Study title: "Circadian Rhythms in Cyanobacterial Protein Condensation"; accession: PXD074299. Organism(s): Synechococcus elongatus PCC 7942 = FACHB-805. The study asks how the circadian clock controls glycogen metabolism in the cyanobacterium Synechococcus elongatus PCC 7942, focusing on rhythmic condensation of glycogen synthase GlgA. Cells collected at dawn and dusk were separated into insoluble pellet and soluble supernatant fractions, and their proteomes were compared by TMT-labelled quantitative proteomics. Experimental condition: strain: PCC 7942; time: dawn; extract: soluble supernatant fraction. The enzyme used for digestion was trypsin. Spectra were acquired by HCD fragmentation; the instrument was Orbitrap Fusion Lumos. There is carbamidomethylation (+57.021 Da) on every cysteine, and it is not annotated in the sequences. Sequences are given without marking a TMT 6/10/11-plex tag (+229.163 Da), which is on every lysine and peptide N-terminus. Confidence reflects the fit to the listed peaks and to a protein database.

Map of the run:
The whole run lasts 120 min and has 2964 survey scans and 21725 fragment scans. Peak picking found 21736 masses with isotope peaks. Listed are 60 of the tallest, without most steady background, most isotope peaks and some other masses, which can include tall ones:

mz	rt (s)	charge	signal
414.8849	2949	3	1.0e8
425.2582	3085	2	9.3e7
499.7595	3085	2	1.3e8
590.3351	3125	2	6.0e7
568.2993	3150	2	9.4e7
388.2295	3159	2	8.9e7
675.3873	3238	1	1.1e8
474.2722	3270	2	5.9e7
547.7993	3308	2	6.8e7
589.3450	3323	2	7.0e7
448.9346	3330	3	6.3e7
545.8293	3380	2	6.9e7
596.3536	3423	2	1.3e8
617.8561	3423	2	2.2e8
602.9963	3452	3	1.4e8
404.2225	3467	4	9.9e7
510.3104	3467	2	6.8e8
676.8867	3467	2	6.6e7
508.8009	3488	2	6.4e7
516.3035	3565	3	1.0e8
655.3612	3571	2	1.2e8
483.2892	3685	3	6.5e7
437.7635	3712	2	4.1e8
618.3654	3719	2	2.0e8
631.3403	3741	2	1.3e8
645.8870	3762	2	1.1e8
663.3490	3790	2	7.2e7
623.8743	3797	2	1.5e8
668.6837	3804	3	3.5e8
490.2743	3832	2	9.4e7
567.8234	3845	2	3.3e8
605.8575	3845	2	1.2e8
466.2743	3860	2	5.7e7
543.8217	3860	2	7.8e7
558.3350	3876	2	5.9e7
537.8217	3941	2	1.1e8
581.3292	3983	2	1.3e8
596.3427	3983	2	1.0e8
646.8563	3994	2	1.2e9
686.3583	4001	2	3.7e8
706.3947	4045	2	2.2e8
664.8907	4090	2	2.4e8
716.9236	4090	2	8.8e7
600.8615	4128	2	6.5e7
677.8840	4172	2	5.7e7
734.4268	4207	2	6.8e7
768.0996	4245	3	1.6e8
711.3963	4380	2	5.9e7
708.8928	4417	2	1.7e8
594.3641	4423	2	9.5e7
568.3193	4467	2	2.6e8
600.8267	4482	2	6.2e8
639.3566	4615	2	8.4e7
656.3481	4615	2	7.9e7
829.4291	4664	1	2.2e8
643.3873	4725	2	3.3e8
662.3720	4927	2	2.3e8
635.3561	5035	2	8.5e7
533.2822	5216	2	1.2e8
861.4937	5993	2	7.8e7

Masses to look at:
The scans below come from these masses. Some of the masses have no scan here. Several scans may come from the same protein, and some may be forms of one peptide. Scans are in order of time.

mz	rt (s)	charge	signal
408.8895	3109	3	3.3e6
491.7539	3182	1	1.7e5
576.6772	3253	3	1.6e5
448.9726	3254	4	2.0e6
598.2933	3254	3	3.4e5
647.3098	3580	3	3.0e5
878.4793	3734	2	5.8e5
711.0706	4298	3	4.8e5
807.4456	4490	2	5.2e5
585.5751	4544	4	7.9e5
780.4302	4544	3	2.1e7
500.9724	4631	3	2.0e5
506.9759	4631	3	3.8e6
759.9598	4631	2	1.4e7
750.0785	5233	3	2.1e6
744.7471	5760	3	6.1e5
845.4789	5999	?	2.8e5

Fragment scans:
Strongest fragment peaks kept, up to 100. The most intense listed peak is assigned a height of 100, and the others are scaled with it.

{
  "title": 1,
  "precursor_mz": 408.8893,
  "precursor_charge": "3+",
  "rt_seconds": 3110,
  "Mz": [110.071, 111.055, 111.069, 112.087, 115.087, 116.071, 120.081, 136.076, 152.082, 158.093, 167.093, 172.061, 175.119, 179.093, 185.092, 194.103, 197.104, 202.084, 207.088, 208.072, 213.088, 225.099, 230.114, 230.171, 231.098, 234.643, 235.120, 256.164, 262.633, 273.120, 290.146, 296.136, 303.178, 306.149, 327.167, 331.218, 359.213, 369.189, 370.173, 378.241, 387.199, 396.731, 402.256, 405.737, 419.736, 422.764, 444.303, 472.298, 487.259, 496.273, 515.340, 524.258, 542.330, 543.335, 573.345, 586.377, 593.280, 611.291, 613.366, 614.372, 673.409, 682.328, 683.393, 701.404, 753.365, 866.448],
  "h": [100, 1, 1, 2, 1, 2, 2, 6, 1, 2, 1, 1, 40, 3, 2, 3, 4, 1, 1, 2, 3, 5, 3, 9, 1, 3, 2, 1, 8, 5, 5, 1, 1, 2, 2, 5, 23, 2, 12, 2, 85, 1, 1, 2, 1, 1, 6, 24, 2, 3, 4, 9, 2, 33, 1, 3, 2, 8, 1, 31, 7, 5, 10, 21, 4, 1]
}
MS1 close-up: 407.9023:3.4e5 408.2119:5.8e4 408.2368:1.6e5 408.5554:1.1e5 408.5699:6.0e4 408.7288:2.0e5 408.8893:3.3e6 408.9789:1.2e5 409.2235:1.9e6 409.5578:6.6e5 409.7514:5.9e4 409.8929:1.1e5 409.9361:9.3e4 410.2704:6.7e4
Peak assignments:
  110.071 imm(H)
  112.087 imm(R-NH3)
  158.093 y1-NH3
  175.119 y1
  185.092 internal PD-CO
  194.103 y3++
  197.104 internal SH-CO
  207.088 internal SH-H2O
  213.088 internal PD
  225.099 internal SH
  230.114 internal AAS
  230.171 intact tag
  235.120 internal HP
  256.164 internal LAA
  262.633 y4++
  273.120 y2-NH3
  290.146 y2
  296.136 internal ASH
  306.149 y5++
  331.218 a1
  359.213 b1
  369.189 y3-H2O
  370.173 y3-NH3
  387.199 y3
  419.736 b6++
  444.303 a2
  472.298 b2
  515.340 a3
  524.258 y4
  543.335 b3
  586.377 a4
  593.280 y5-H2O
  611.291 y5
  614.372 b4
  673.409 a5
  682.328 y6
  683.393 b5-H2O
  701.404 b5
  753.365 y7
  866.448 y8
First choice: ELAASHPDR
Posterior probability: 99%
Alternative assignments: none found
Protein: Uncharacterized protein (Synpcc7942_1663, Q31MM6)

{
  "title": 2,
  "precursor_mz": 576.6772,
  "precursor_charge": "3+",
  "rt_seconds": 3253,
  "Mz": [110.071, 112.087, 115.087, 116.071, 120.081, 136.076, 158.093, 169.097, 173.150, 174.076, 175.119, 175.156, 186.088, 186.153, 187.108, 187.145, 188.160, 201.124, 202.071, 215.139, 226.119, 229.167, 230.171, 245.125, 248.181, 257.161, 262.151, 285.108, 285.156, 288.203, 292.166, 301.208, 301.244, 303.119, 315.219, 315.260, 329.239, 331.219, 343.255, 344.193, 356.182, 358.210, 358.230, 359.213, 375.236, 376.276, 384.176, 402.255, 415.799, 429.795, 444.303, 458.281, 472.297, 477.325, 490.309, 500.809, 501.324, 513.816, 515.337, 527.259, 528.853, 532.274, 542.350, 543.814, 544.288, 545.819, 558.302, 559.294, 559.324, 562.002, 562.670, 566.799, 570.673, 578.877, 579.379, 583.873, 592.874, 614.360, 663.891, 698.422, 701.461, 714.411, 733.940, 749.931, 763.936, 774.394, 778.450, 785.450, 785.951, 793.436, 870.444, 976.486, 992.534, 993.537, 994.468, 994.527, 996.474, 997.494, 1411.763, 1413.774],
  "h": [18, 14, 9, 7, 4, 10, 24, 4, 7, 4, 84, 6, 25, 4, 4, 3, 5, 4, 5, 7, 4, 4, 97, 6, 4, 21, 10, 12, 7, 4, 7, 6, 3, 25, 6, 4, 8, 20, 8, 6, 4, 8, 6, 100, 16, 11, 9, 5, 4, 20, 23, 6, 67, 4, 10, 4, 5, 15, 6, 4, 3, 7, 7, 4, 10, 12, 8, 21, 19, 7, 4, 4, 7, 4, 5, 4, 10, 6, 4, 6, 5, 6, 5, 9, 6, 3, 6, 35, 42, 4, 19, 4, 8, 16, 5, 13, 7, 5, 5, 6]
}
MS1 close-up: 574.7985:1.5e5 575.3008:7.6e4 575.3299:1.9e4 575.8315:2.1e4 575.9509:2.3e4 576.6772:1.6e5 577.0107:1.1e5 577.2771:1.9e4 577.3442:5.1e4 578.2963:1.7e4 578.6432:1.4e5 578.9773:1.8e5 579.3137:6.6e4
Peak assignments:
  112.087 imm(R-NH3)
  158.093 y1-NH3
  175.119 y1
  230.171 intact tag
  245.125 y2-NH3
  262.151 y2
  301.208 b1
  402.255 b2
  429.795 b4++
  501.324 b3
  527.259 y5-NH3
  542.350 b6++
  544.288 y5
  570.673 parent-H2O+++
  583.873 b7-H2O++
  592.874 b7++
  614.360 y9++
  663.891 y10++
  698.422 b9++
  714.411 y11++
  733.940 b10++
  870.444 y8
First choice: ATVKPQTPNASR
Posterior probability: 99%
Alternative assignments: none found
Protein: Secretion protein HlyD (Synpcc7942_2368, Q31KM1)

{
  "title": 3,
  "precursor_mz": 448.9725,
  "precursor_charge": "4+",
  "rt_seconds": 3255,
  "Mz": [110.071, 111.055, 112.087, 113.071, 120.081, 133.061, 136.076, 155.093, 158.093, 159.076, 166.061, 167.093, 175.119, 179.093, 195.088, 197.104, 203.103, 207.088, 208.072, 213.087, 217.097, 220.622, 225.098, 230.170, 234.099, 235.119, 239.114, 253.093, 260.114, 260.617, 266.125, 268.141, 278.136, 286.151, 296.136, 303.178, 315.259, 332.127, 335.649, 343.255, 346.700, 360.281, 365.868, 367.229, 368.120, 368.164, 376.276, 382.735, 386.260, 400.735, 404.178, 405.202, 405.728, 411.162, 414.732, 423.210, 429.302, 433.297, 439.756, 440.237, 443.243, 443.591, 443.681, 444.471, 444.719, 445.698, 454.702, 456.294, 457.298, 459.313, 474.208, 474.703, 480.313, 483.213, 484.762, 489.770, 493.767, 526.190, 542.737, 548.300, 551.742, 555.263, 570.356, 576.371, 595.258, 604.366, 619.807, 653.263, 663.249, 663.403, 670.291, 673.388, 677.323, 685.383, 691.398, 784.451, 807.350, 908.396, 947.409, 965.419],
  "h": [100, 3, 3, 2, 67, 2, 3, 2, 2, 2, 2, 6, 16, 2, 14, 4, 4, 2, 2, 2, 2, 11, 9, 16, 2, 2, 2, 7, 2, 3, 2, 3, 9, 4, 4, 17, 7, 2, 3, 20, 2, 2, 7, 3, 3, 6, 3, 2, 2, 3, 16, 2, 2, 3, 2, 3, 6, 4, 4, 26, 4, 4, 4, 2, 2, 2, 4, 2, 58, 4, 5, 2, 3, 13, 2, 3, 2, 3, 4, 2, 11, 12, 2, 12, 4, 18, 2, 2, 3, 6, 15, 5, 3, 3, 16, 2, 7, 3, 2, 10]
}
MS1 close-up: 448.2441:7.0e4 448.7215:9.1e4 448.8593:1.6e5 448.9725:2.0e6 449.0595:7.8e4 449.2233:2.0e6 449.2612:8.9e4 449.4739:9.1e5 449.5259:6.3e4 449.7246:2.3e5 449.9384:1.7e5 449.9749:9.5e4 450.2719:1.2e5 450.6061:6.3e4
Peak assignments:
  110.071 imm(H)
  112.087 imm(R-NH3)
  120.081 imm(F)
  158.093 y1-NH3
  159.076 internal GT
  167.093 internal HG-CO
  175.119 y1
  195.088 internal HG
  197.104 internal SH-CO
  207.088 internal SH-H2O
  220.622 y3++
  225.098 internal SH
  230.170 intact tag
  239.114 internal TH
  253.093 internal HD
  266.125 internal HQ
  278.136 y4++
  286.151 y2-NH3
  296.136 internal HGT
  303.178 y2
  315.259 a1
  335.649 y5++
  343.255 b1
  368.120 internal HDD
  368.164 y9+++
  404.178 y6++
  405.728 b5-H2O++
  411.162 internal GTHD
  414.732 b5++
  423.210 y3-NH3
  429.302 a2
  440.237 y3
  443.243 b6++
  444.471 parent-H2O++++
  444.719 parent-NH3++++
  445.698 y7-H2O++
  454.702 y7++
  457.298 b2
  474.208 y8-H2O++
  474.703 y8-NH3++
  483.213 y8++
  484.762 b7-H2O++
  493.767 b7++
  542.737 y9-H2O++
  551.742 y9++
  555.263 y4
  576.371 a3
  595.258 y10++
  604.366 b3
  619.807 b9++
  653.263 y5-NH3
  663.403 a4
  670.291 y5
  673.388 b4-H2O
  677.323 b10++
  691.398 b4
  807.350 y6
  908.396 y7
  947.409 y8-H2O
  965.419 y8
First choice: LNFSHGTHDDHQR
Posterior probability: 99%
Alternative assignments: none found
Protein: Pyruvate kinase (Synpcc7942_0098, Q31S39)

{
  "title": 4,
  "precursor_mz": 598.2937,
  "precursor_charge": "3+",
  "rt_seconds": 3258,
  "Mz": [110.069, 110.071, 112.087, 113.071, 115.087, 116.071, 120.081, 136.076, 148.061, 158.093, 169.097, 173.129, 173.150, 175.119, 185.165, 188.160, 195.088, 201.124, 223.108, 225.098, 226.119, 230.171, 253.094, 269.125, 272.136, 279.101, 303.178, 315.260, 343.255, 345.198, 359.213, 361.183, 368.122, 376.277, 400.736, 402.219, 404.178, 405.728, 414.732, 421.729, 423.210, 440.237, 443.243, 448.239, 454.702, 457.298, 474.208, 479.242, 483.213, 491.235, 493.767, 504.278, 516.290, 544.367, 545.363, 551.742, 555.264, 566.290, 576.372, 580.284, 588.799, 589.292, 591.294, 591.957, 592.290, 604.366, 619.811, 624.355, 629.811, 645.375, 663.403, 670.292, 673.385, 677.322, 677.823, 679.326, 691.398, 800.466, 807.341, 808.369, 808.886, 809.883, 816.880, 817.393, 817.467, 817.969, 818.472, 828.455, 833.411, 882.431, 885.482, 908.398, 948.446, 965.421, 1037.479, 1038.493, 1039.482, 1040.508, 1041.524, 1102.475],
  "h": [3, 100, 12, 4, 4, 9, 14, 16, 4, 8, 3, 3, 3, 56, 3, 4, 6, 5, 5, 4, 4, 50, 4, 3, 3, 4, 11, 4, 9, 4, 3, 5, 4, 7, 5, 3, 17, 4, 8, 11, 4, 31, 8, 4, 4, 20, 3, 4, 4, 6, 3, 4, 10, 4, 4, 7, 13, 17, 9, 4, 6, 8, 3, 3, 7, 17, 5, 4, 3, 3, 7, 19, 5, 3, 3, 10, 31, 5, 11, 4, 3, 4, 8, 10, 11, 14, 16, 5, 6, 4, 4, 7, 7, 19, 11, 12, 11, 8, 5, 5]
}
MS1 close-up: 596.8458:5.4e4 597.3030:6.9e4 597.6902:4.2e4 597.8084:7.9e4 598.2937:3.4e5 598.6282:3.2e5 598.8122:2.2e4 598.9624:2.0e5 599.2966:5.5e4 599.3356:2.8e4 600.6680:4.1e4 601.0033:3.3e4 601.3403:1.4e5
The same neutral mass as scan 3, in a different charge state and at about the same time. Shared peaks include scan 3's y4, y5, y6++, y7, y7++, y8, y8++ and y9++.
Peak assignments:
  110.071 imm(H)
  112.087 imm(R-NH3)
  120.081 imm(F)
  158.093 y1-NH3
  175.119 y1
  195.088 internal HG
  225.098 internal SH
  230.171 intact tag
  253.094 internal HD
  303.178 y2
  315.260 a1
  343.255 b1
  368.122 internal HDD
  404.178 y6++
  405.728 b5-H2O++
  414.732 b5++
  423.210 y3-NH3
  440.237 y3
  443.243 b6++
  454.702 y7++
  457.298 b2
  474.208 y8-H2O++
  483.213 y8++
  493.767 b7++
  551.742 y9++
  555.264 y4
  576.372 a3
  592.290 parent-H2O+++
  604.366 b3
  619.811 b9++
  663.403 a4
  670.292 y5
  673.385 b4-H2O
  677.322 b10++
  677.823 b10++ isotope
  691.398 b4
  800.466 a5
  809.883 b12++
  828.455 b5
  885.482 b6
  908.398 y7
  965.421 y8
  1102.475 y9
First choice: LNFSHGTHDDHQR
Posterior probability: 99%
Alternative assignments: none found
Protein: Pyruvate kinase (Synpcc7942_0098, Q31S39)

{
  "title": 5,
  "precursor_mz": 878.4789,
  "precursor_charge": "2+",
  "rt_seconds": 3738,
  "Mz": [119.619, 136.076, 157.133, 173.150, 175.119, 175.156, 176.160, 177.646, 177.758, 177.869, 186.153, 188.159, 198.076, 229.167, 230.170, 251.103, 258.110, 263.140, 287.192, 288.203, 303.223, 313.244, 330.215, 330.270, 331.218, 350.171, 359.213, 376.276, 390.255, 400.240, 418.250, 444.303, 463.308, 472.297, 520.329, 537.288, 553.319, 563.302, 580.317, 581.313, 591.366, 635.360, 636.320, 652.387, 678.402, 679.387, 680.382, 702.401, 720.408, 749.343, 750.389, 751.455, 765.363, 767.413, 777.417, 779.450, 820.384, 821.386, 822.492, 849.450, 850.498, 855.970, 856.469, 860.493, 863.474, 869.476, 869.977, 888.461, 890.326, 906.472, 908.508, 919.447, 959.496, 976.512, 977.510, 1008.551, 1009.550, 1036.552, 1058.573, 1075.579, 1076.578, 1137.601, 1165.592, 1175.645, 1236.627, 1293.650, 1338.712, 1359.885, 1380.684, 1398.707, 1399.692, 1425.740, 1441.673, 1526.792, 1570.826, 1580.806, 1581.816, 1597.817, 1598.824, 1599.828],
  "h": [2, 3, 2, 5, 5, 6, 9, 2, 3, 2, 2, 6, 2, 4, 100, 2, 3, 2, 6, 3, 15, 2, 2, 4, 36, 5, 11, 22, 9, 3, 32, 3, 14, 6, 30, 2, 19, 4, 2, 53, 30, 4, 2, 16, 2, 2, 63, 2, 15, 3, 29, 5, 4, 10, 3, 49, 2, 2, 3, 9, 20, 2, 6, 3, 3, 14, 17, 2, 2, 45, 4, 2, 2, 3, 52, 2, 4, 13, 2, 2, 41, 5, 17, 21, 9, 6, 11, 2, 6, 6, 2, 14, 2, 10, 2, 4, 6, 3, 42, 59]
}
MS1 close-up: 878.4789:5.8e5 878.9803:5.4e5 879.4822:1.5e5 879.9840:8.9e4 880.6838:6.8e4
Peak assignments:
  136.076 imm(Y)
  230.170 intact tag
  251.103 internal SY
  258.110 internal AGE
  263.140 internal YV
  303.223 a1
  331.218 b1
  350.171 internal SYV
  376.276 y1
  390.255 a2
  400.240 b2-H2O
  418.250 b2
  463.308 y2
  520.329 y3
  553.319 a3
  563.302 b3-H2O
  581.313 b3
  591.366 y4
  652.387 a4
  680.382 b4
  702.401 y5-H2O
  720.408 y5
  751.455 a5
  779.450 b5
  849.450 y6
  869.476 parent-H2O++
  869.977 parent-H2O++ isotope
  888.461 y7-H2O
  906.472 y7
  959.496 y8-H2O
  977.510 y8
  1008.551 a8
  1036.552 b8
  1058.573 y9-H2O
  1076.578 y9
  1137.601 a9
  1165.592 b9
  1175.645 y10
  1236.627 b10
  1293.650 b11
  1338.712 y11
  1380.684 b12
  1425.740 y12
First choice: TSYVVAGEEAGSK
Posterior probability: 99%
Alternative assignments: none found
Protein: DNA ligase (ligA, Q31RL0)

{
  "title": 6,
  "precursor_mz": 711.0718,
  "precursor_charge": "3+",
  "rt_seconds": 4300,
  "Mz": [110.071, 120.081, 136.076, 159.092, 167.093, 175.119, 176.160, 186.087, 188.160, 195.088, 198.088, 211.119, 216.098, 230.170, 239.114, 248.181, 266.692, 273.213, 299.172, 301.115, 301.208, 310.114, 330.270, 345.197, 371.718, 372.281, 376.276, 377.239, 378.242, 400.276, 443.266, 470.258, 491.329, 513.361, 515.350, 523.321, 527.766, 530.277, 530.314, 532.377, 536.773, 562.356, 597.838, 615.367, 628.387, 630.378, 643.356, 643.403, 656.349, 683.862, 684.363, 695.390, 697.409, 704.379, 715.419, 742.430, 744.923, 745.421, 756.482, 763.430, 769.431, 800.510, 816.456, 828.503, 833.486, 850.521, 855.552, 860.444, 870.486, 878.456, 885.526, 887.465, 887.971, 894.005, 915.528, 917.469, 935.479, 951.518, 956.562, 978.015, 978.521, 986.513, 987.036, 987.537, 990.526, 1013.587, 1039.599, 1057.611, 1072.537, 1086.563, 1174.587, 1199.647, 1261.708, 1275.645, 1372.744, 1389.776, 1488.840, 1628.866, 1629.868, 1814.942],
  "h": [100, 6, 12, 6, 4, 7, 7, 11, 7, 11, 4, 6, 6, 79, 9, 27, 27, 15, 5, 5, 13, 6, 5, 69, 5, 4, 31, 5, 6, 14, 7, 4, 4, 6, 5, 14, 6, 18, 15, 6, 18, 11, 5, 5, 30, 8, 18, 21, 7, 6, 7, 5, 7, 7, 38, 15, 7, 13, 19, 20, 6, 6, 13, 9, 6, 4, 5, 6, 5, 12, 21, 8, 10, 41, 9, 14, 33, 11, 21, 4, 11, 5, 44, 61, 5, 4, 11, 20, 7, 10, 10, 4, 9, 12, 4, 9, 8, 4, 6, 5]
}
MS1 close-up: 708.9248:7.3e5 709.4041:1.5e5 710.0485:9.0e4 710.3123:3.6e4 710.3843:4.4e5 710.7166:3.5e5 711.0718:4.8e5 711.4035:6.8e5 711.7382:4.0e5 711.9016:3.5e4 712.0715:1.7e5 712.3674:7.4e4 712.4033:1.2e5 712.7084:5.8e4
Peak assignments:
  159.092 imm(W)
  230.170 intact tag
  266.692 y2++
  299.172 internal GQI
  345.197 b1
  376.276 y1
  515.350 y2-NH3
  523.321 y6++
  530.277 b3
  532.377 y2
  615.367 a4
  630.378 y3-NH3
  643.356 b4
  695.390 y9++
  742.430 b5
  744.923 y10++
  816.456 y4-NH3
  833.486 y4
  870.486 b6
  894.005 y13++
  915.528 y5-NH3
  1086.563 b8
  1199.647 b9
  1261.708 y8
  1372.744 y9-NH3
  1389.776 y9
  1488.840 y10
First choice: N(+0.98)GQIVQSEIVWDRK
Posterior probability: 99%
Alternative assignments: none found
Protein: Secretion protein HlyD (Synpcc7942_2368, Q31KM1)

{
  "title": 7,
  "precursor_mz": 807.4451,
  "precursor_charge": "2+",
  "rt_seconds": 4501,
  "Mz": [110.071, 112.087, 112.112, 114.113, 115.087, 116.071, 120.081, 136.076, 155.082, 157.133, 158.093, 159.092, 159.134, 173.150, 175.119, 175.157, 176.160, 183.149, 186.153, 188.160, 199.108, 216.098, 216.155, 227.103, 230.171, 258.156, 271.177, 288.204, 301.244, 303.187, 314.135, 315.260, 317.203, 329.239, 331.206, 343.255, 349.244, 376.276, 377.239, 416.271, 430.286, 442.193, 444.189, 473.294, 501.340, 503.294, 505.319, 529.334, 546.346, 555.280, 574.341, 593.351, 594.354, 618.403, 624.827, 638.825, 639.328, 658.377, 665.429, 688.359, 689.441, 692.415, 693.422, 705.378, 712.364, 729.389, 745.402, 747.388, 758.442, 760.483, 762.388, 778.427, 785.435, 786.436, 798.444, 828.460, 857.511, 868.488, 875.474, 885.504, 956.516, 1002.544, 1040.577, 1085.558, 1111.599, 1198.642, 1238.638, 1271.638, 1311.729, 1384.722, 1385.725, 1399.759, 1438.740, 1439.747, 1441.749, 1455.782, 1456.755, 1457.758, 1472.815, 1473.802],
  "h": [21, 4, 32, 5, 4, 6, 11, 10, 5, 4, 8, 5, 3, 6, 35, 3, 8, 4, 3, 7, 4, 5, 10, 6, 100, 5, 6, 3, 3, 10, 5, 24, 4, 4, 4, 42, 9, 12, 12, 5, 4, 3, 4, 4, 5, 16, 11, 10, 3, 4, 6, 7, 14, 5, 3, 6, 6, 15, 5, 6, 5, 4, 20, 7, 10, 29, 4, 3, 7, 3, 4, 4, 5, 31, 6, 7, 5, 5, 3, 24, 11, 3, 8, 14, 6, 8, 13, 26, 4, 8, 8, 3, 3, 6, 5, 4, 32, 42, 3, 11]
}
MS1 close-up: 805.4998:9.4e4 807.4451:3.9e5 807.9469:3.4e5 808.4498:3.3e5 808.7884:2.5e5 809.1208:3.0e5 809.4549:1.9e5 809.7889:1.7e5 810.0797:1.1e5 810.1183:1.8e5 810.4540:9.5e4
Peak assignments:
  112.087 imm(R-NH3)
  158.093 y1-NH3
  159.092 imm(W)
  175.119 y1
  230.171 intact tag
  271.177 y2-NH3
  288.204 y2
  314.135 internal PES
  315.260 a1
  343.255 b1
  442.193 internal PESQ
  444.189 internal WEQ
  501.340 a2
  503.294 y4
  529.334 b2
  555.280 internal PESQL
  658.377 b3
  712.364 y6-NH3
  729.389 y6
  758.442 a4
  786.436 b4
  798.444 parent-H2O++
  828.460 y7
  857.511 a5
  885.504 b5
  956.516 y8
  1085.558 y9
  1111.599 b7
  1198.642 b8
  1271.638 y10
First choice: LWEQVPESQLR
Posterior probability: 99%
Alternative assignments: none found
Protein: Uncharacterized protein (Synpcc7942_1663, Q31MM6)

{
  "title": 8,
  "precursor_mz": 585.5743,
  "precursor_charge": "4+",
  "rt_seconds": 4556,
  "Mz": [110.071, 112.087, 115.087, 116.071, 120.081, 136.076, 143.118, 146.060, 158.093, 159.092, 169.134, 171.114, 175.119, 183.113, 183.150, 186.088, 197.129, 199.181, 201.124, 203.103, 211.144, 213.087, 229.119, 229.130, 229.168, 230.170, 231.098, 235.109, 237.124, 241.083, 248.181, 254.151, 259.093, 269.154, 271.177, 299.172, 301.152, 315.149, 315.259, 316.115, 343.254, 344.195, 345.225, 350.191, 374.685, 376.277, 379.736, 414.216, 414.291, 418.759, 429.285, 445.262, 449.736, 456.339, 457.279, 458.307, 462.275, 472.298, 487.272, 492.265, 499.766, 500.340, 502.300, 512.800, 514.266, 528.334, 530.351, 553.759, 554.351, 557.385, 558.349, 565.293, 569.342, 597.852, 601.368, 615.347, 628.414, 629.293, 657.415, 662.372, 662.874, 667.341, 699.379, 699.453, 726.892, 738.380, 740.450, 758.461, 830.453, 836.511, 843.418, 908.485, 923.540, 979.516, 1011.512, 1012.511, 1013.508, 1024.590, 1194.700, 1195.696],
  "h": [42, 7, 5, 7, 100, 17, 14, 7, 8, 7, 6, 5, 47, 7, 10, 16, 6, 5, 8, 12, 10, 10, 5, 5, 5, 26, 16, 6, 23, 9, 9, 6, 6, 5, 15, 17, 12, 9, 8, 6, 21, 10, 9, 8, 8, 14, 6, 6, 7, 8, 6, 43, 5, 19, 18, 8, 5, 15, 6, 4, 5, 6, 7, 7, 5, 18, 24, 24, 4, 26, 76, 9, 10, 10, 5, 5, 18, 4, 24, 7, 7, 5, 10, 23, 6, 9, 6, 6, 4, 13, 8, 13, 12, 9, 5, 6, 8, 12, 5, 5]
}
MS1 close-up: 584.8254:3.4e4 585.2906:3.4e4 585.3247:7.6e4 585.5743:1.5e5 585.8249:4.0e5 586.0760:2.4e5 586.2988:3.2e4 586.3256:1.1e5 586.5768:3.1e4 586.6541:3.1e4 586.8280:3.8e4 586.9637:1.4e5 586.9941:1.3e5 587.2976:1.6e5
Peak assignments:
  110.071 imm(H)
  112.087 imm(R-NH3)
  158.093 y1-NH3
  175.119 y1
  230.170 intact tag
  271.177 y2-NH3
  316.115 internal EEG
  345.225 y3
  418.759 y8++
  445.262 b3
  458.307 y4
  462.275 y9++
  512.800 y10++
  530.351 a4
  558.349 b4
  569.342 y11++
  597.852 y12++
  628.414 y6
  657.415 b5
  662.372 y13++
  662.874 y13++ isotope
  699.453 y7
  726.892 y14++
  740.450 b6-H2O
  758.461 b6
  836.511 y8
  923.540 y9
  1024.590 y10
  1194.700 y12
  1195.696 y12 isotope
First choice: ASGIVTEEEGLTSHAAVIGLR
Posterior probability: 99%
Alternative assignments: none found
Protein: Pyruvate kinase (Synpcc7942_0098, Q31S39)

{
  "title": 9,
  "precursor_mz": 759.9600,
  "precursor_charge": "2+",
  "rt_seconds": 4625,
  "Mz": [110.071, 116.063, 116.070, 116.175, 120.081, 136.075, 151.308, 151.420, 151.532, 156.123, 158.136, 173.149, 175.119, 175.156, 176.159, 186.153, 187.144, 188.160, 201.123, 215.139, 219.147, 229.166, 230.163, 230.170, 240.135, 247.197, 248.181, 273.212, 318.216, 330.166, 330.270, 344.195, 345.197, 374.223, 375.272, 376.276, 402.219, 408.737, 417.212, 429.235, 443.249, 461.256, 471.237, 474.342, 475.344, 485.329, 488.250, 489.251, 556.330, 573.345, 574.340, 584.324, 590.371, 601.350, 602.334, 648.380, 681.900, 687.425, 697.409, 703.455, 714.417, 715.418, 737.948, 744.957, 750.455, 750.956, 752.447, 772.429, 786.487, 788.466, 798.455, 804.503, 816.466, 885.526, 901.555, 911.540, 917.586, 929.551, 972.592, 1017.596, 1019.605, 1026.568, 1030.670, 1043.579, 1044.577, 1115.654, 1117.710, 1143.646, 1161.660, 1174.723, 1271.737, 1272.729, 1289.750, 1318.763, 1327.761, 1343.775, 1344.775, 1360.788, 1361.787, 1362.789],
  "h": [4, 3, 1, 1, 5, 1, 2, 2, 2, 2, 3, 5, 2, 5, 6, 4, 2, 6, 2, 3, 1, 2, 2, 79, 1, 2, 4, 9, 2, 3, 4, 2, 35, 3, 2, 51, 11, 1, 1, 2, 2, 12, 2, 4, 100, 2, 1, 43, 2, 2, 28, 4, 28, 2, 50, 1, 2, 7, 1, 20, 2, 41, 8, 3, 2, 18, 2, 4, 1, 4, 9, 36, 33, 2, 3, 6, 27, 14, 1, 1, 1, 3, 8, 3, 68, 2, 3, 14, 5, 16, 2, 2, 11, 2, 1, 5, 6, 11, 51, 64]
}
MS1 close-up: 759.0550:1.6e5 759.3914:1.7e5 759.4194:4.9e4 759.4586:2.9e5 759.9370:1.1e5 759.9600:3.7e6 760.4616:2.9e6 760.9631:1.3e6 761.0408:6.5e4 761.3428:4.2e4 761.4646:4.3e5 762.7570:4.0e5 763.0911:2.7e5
Peak assignments:
  187.144 internal LT-CO
  201.123 internal SI
  215.139 internal LT
  230.170 intact tag
  330.166 internal TLD
  345.197 b1
  374.223 a2
  376.276 y1
  402.219 b2
  429.235 internal TLDV
  443.249 internal LTLD
  461.256 a3
  471.237 b3-H2O
  475.344 y2
  489.251 b3
  573.345 y3-NH3
  574.340 a4
  584.324 b4-H2O
  590.371 y3
  602.334 b4
  687.425 a5
  697.409 b5-H2O
  703.455 y4
  715.418 b5
  750.956 parent-H2O++
  786.487 y5-H2O
  788.466 a6
  798.455 b6-H2O
  804.503 y5
  816.466 b6
  901.555 a7
  911.540 b7-H2O
  917.586 y6
  929.551 b7
  1026.568 b8-H2O
  1030.670 y7
  1044.577 b8
  1115.654 a9
  1117.710 y8
  1143.646 b9
  1174.723 y9
First choice: DGSILTLDVK
Posterior probability: 99%
Alternative assignments: none found
Protein: Pyruvate kinase (Synpcc7942_0098, Q31S39)

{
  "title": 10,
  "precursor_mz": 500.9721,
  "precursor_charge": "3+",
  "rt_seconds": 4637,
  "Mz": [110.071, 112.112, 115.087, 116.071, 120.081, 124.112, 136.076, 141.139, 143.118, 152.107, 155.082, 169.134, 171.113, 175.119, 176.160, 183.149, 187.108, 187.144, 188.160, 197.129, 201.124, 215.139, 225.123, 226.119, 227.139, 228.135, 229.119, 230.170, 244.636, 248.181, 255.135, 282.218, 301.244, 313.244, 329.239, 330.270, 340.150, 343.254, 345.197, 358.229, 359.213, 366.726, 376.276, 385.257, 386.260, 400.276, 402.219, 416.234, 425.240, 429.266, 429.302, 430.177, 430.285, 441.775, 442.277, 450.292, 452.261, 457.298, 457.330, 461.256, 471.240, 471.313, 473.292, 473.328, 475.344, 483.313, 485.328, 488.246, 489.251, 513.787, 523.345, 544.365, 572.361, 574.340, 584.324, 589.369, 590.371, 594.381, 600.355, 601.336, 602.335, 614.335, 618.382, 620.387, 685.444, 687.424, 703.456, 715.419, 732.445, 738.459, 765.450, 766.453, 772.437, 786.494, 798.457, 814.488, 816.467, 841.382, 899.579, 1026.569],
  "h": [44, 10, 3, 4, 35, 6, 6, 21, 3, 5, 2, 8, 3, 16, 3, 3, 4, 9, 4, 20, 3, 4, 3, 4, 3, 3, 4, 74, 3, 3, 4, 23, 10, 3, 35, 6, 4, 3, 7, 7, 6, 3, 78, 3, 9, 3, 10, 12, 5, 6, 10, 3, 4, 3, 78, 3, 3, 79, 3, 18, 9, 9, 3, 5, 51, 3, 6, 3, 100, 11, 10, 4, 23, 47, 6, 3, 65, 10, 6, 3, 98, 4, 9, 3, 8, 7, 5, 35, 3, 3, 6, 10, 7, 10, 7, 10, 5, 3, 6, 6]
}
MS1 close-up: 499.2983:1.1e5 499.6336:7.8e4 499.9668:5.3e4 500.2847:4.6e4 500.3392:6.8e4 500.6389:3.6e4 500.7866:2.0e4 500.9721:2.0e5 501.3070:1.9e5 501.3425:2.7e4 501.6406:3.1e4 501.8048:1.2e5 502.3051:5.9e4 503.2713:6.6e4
Relative to scan 9, this peptide measures about 18.01 Da lighter. Recurring here: that scan's b2, b3, b4, b5, y1, y2, y3 and y4. Moved by the same mass: scan 9's b6 to 798.457, b8 to 1026.569, y5 to 786.494, y6 to 899.579.
Peak assignments:
  230.170 intact tag
  345.197 b1
  376.276 y1
  402.219 b2
  425.240 internal LT(-18.01)LD
  441.775 y6-NH3++
  450.292 y6++
  457.330 y2-H2O
  461.256 a3
  471.240 b3-H2O
  475.344 y2
  489.251 b3
  572.361 y3-H2O
  574.340 a4
  584.324 b4-H2O
  590.371 y3
  602.335 b4
  685.444 y4-H2O
  687.424 a5
  703.456 y4
  715.419 b5
  786.494 y5
  798.457 b6
  899.579 y6
  1026.569 b8
First choice: DGSILT(-18.01)LDVK
Posterior probability: 55%
Alternative assignments: DGSILTLD(-18.01)VK (prob. 30%)
Protein: Pyruvate kinase (Synpcc7942_0098, Q31S39)

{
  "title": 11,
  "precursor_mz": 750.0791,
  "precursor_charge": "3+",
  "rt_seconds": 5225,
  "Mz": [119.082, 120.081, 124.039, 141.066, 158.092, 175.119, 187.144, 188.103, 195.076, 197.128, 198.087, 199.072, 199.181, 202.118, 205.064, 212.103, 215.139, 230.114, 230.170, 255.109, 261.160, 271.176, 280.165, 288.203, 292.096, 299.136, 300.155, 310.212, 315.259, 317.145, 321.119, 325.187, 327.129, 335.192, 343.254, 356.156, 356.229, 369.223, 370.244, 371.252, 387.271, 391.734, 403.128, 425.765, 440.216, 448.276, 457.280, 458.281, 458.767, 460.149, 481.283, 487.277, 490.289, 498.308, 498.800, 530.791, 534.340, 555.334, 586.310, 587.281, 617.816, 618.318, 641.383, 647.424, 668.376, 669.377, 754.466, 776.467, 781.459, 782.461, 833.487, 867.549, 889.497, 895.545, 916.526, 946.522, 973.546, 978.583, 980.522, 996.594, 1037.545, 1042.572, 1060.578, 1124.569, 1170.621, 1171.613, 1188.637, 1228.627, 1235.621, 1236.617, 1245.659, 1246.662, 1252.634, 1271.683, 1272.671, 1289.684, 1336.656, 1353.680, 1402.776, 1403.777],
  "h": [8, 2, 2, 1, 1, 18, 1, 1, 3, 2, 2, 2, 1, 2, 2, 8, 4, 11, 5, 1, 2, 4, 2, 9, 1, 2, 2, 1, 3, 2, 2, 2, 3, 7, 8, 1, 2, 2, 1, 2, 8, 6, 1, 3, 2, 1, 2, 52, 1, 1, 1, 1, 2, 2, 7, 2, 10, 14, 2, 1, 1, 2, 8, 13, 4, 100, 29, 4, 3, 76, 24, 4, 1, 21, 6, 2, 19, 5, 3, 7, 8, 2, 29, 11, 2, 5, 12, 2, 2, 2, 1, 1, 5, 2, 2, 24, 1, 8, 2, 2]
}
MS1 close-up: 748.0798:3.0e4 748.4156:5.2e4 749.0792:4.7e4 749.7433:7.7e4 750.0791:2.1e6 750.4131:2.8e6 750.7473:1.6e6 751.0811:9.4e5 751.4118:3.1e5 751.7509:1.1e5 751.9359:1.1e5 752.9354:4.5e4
Peak assignments:
  120.081 imm(F)
  158.092 y1-NH3
  175.119 y1
  187.144 internal IT-CO
  197.128 internal IT-H2O
  202.118 internal TQ-CO
  205.064 internal GM(+15.99)
  212.103 internal PN
  215.139 internal IT
  230.114 internal TQ
  230.170 intact tag
  261.160 internal LF
  271.176 y2-NH3
  288.203 y2
  292.096 internal SGM(+15.99)
  299.136 internal TQS-H2O
  300.155 internal GEL
  315.259 a1
  317.145 internal TQS
  325.187 internal PNL
  327.129 internal DPN
  343.254 b1
  370.244 y3-NH3
  387.271 y3
  440.216 internal DPNL
  458.281 b2
  534.340 y4
  555.334 b3
  617.816 y11-H2O++
  618.318 y11-H2O++ isotope
  641.383 a4
  647.424 y5
  669.377 b4
  754.466 a5
  776.467 y6
  782.461 b5
  833.487 y7
  867.549 a6
  895.545 b6
  916.526 y8-CH4SO
  973.546 y9-CH4SO
  978.583 b7-H2O
  980.522 y8
  996.594 b7
  1037.545 y9
  1060.578 y10-CH4SO
  1124.569 y10
  1188.637 y11-CH4SO
  1252.634 y11
  1289.684 y12-CH4SO
  1336.656 y12-NH3
  1353.680 y12
  1402.776 y13-CH4SO
  1403.777 y13-CH4SO isotope
First choice: IDPNLITQSGM(+15.99)GELFVIR
Posterior probability: 99%
Alternative assignments: none found
Protein: Carbonic anhydrase (ccaA, P27134)

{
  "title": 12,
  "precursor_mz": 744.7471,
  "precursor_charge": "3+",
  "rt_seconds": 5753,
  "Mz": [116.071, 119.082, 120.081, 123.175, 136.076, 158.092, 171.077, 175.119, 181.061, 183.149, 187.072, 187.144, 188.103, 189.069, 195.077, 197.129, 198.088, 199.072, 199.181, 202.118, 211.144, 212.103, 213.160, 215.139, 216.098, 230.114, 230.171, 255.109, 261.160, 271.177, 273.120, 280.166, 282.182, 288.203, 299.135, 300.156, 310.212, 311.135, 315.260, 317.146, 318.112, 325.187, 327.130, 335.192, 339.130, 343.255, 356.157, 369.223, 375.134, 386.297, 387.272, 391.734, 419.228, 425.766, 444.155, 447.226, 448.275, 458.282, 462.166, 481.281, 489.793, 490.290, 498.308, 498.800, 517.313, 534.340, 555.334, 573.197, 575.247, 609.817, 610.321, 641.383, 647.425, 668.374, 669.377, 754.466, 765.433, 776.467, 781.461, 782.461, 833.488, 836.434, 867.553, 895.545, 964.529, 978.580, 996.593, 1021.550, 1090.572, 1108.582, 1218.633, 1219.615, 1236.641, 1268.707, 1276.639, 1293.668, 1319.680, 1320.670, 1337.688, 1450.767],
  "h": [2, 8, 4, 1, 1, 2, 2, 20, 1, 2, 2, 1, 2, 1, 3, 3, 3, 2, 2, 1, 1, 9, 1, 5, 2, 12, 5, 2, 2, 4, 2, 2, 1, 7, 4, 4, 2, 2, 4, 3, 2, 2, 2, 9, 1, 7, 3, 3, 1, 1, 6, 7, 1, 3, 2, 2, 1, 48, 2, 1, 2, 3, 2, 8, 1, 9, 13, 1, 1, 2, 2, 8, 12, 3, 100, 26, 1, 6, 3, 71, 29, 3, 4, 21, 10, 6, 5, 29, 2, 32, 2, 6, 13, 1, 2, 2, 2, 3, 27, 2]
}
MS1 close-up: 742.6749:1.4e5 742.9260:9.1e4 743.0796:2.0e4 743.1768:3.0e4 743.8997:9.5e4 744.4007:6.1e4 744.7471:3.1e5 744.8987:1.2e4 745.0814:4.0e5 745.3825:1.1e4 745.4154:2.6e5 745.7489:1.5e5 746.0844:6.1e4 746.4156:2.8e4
Compared with scan 11, this peptide measures about 16.00 Da lighter. The peaks in common include scan 11's b7, y1, y2, y3, y4, y5, y6 and y7. Shifted by that mass: scan 11's y8 to 964.529, y9 to 1021.550, y10 to 1108.582, y11 to 1236.641, y12 to 1337.688.
Peak assignments:
  120.081 imm(F)
  158.092 y1-NH3
  175.119 y1
  187.072 internal GE
  187.144 internal IT-CO
  188.103 internal QS-CO
  189.069 internal GM
  197.129 internal IT-H2O
  198.088 internal QS-H2O
  202.118 internal TQ-CO
  212.103 internal PN
  213.160 internal VI
  215.139 internal IT
  216.098 internal QS
  230.114 internal TQ
  230.171 intact tag
  255.109 internal QSG-H2O
  261.160 internal LF
  271.177 y2-NH3
  273.120 internal QSG
  288.203 y2
  299.135 internal TQS-H2O
  300.156 internal GEL
  315.260 a1
  317.146 internal TQS
  318.112 internal MGE
  325.187 internal PNL
  327.130 internal DPN
  343.255 b1
  375.134 internal GMGE
  387.272 y3
  447.226 internal GELF
  458.282 b2
  517.313 y4-NH3
  534.340 y4
  555.334 b3
  609.817 y11-H2O++
  610.321 y11-H2O++ isotope
  641.383 a4
  647.425 y5
  669.377 b4
  754.466 a5
  765.433 b5-NH3
  776.467 y6
  782.461 b5
  833.488 y7
  867.553 a6
  895.545 b6
  964.529 y8
  978.580 b7-H2O
  996.593 b7
  1021.550 y9
  1090.572 y10-H2O
  1108.582 y10
  1218.633 y11-H2O
  1219.615 y11-NH3
  1236.641 y11
  1268.707 b10
  1319.680 y12-H2O
  1320.670 y12-NH3
  1337.688 y12
  1450.767 y13
First choice: IDPNLITQSGMGELFVIR
Posterior probability: 99%
Alternative assignments: none found
Protein: Carbonic anhydrase (ccaA, P27134)

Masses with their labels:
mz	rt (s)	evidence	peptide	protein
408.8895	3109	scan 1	ELAASHPDR	Uncharacterized protein (Q31MM6)
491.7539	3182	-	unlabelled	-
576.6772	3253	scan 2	ATVKPQTPNASR	Secretion protein HlyD (Q31KM1)
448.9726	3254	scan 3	LNFSHGTHDDHQR	Pyruvate kinase (Q31S39)
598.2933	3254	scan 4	LNFSHGTHDDHQR	Pyruvate kinase (Q31S39)
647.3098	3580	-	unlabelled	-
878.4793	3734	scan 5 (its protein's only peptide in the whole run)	TSYVVAGEEAGSK	ligA (rests on one peptide)
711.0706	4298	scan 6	N(+0.98)GQIVQSEIVWDRK	Secretion protein HlyD (Q31KM1)
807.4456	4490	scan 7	LWEQVPESQLR	Uncharacterized protein (Q31MM6)
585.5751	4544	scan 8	ASGIVTEEEGLTSHAAVIGLR	Pyruvate kinase (Q31S39)
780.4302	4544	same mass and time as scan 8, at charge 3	ASGIVTEEEGLTSHAAVIGLR	Pyruvate kinase (Q31S39)
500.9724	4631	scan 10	DGSILT(-18.01)LDVK (site uncertain)	Pyruvate kinase (Q31S39)
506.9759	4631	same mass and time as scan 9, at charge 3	DGSILTLDVK	Pyruvate kinase (Q31S39)
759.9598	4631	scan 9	DGSILTLDVK	Pyruvate kinase (Q31S39)
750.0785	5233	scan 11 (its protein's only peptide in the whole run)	IDPNLITQSGM(+15.99)GELFVIR	ccaA (rests on one peptide)
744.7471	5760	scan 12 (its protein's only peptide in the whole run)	IDPNLITQSGMGELFVIR	ccaA (rests on one peptide)
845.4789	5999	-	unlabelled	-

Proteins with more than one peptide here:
- Scans 1 and 7: 2 peptides of Uncharacterized protein (Synpcc7942_1663, Q31MM6). These scans cover residues 81-91 and 96-104 of its 119 residues.
- Scans 2 and 6: 2 peptides of Secretion protein HlyD (Synpcc7942_2368, Q31KM1). These scans cover residues 279-292 and 365-376 of its 376 residues.
- Scans 3, 4, 8, 9 and 10: 3 peptides of Pyruvate kinase (Synpcc7942_0098, Q31S39). These scans cover residues 39-51, 527-547 and 565-574 of its 594 residues.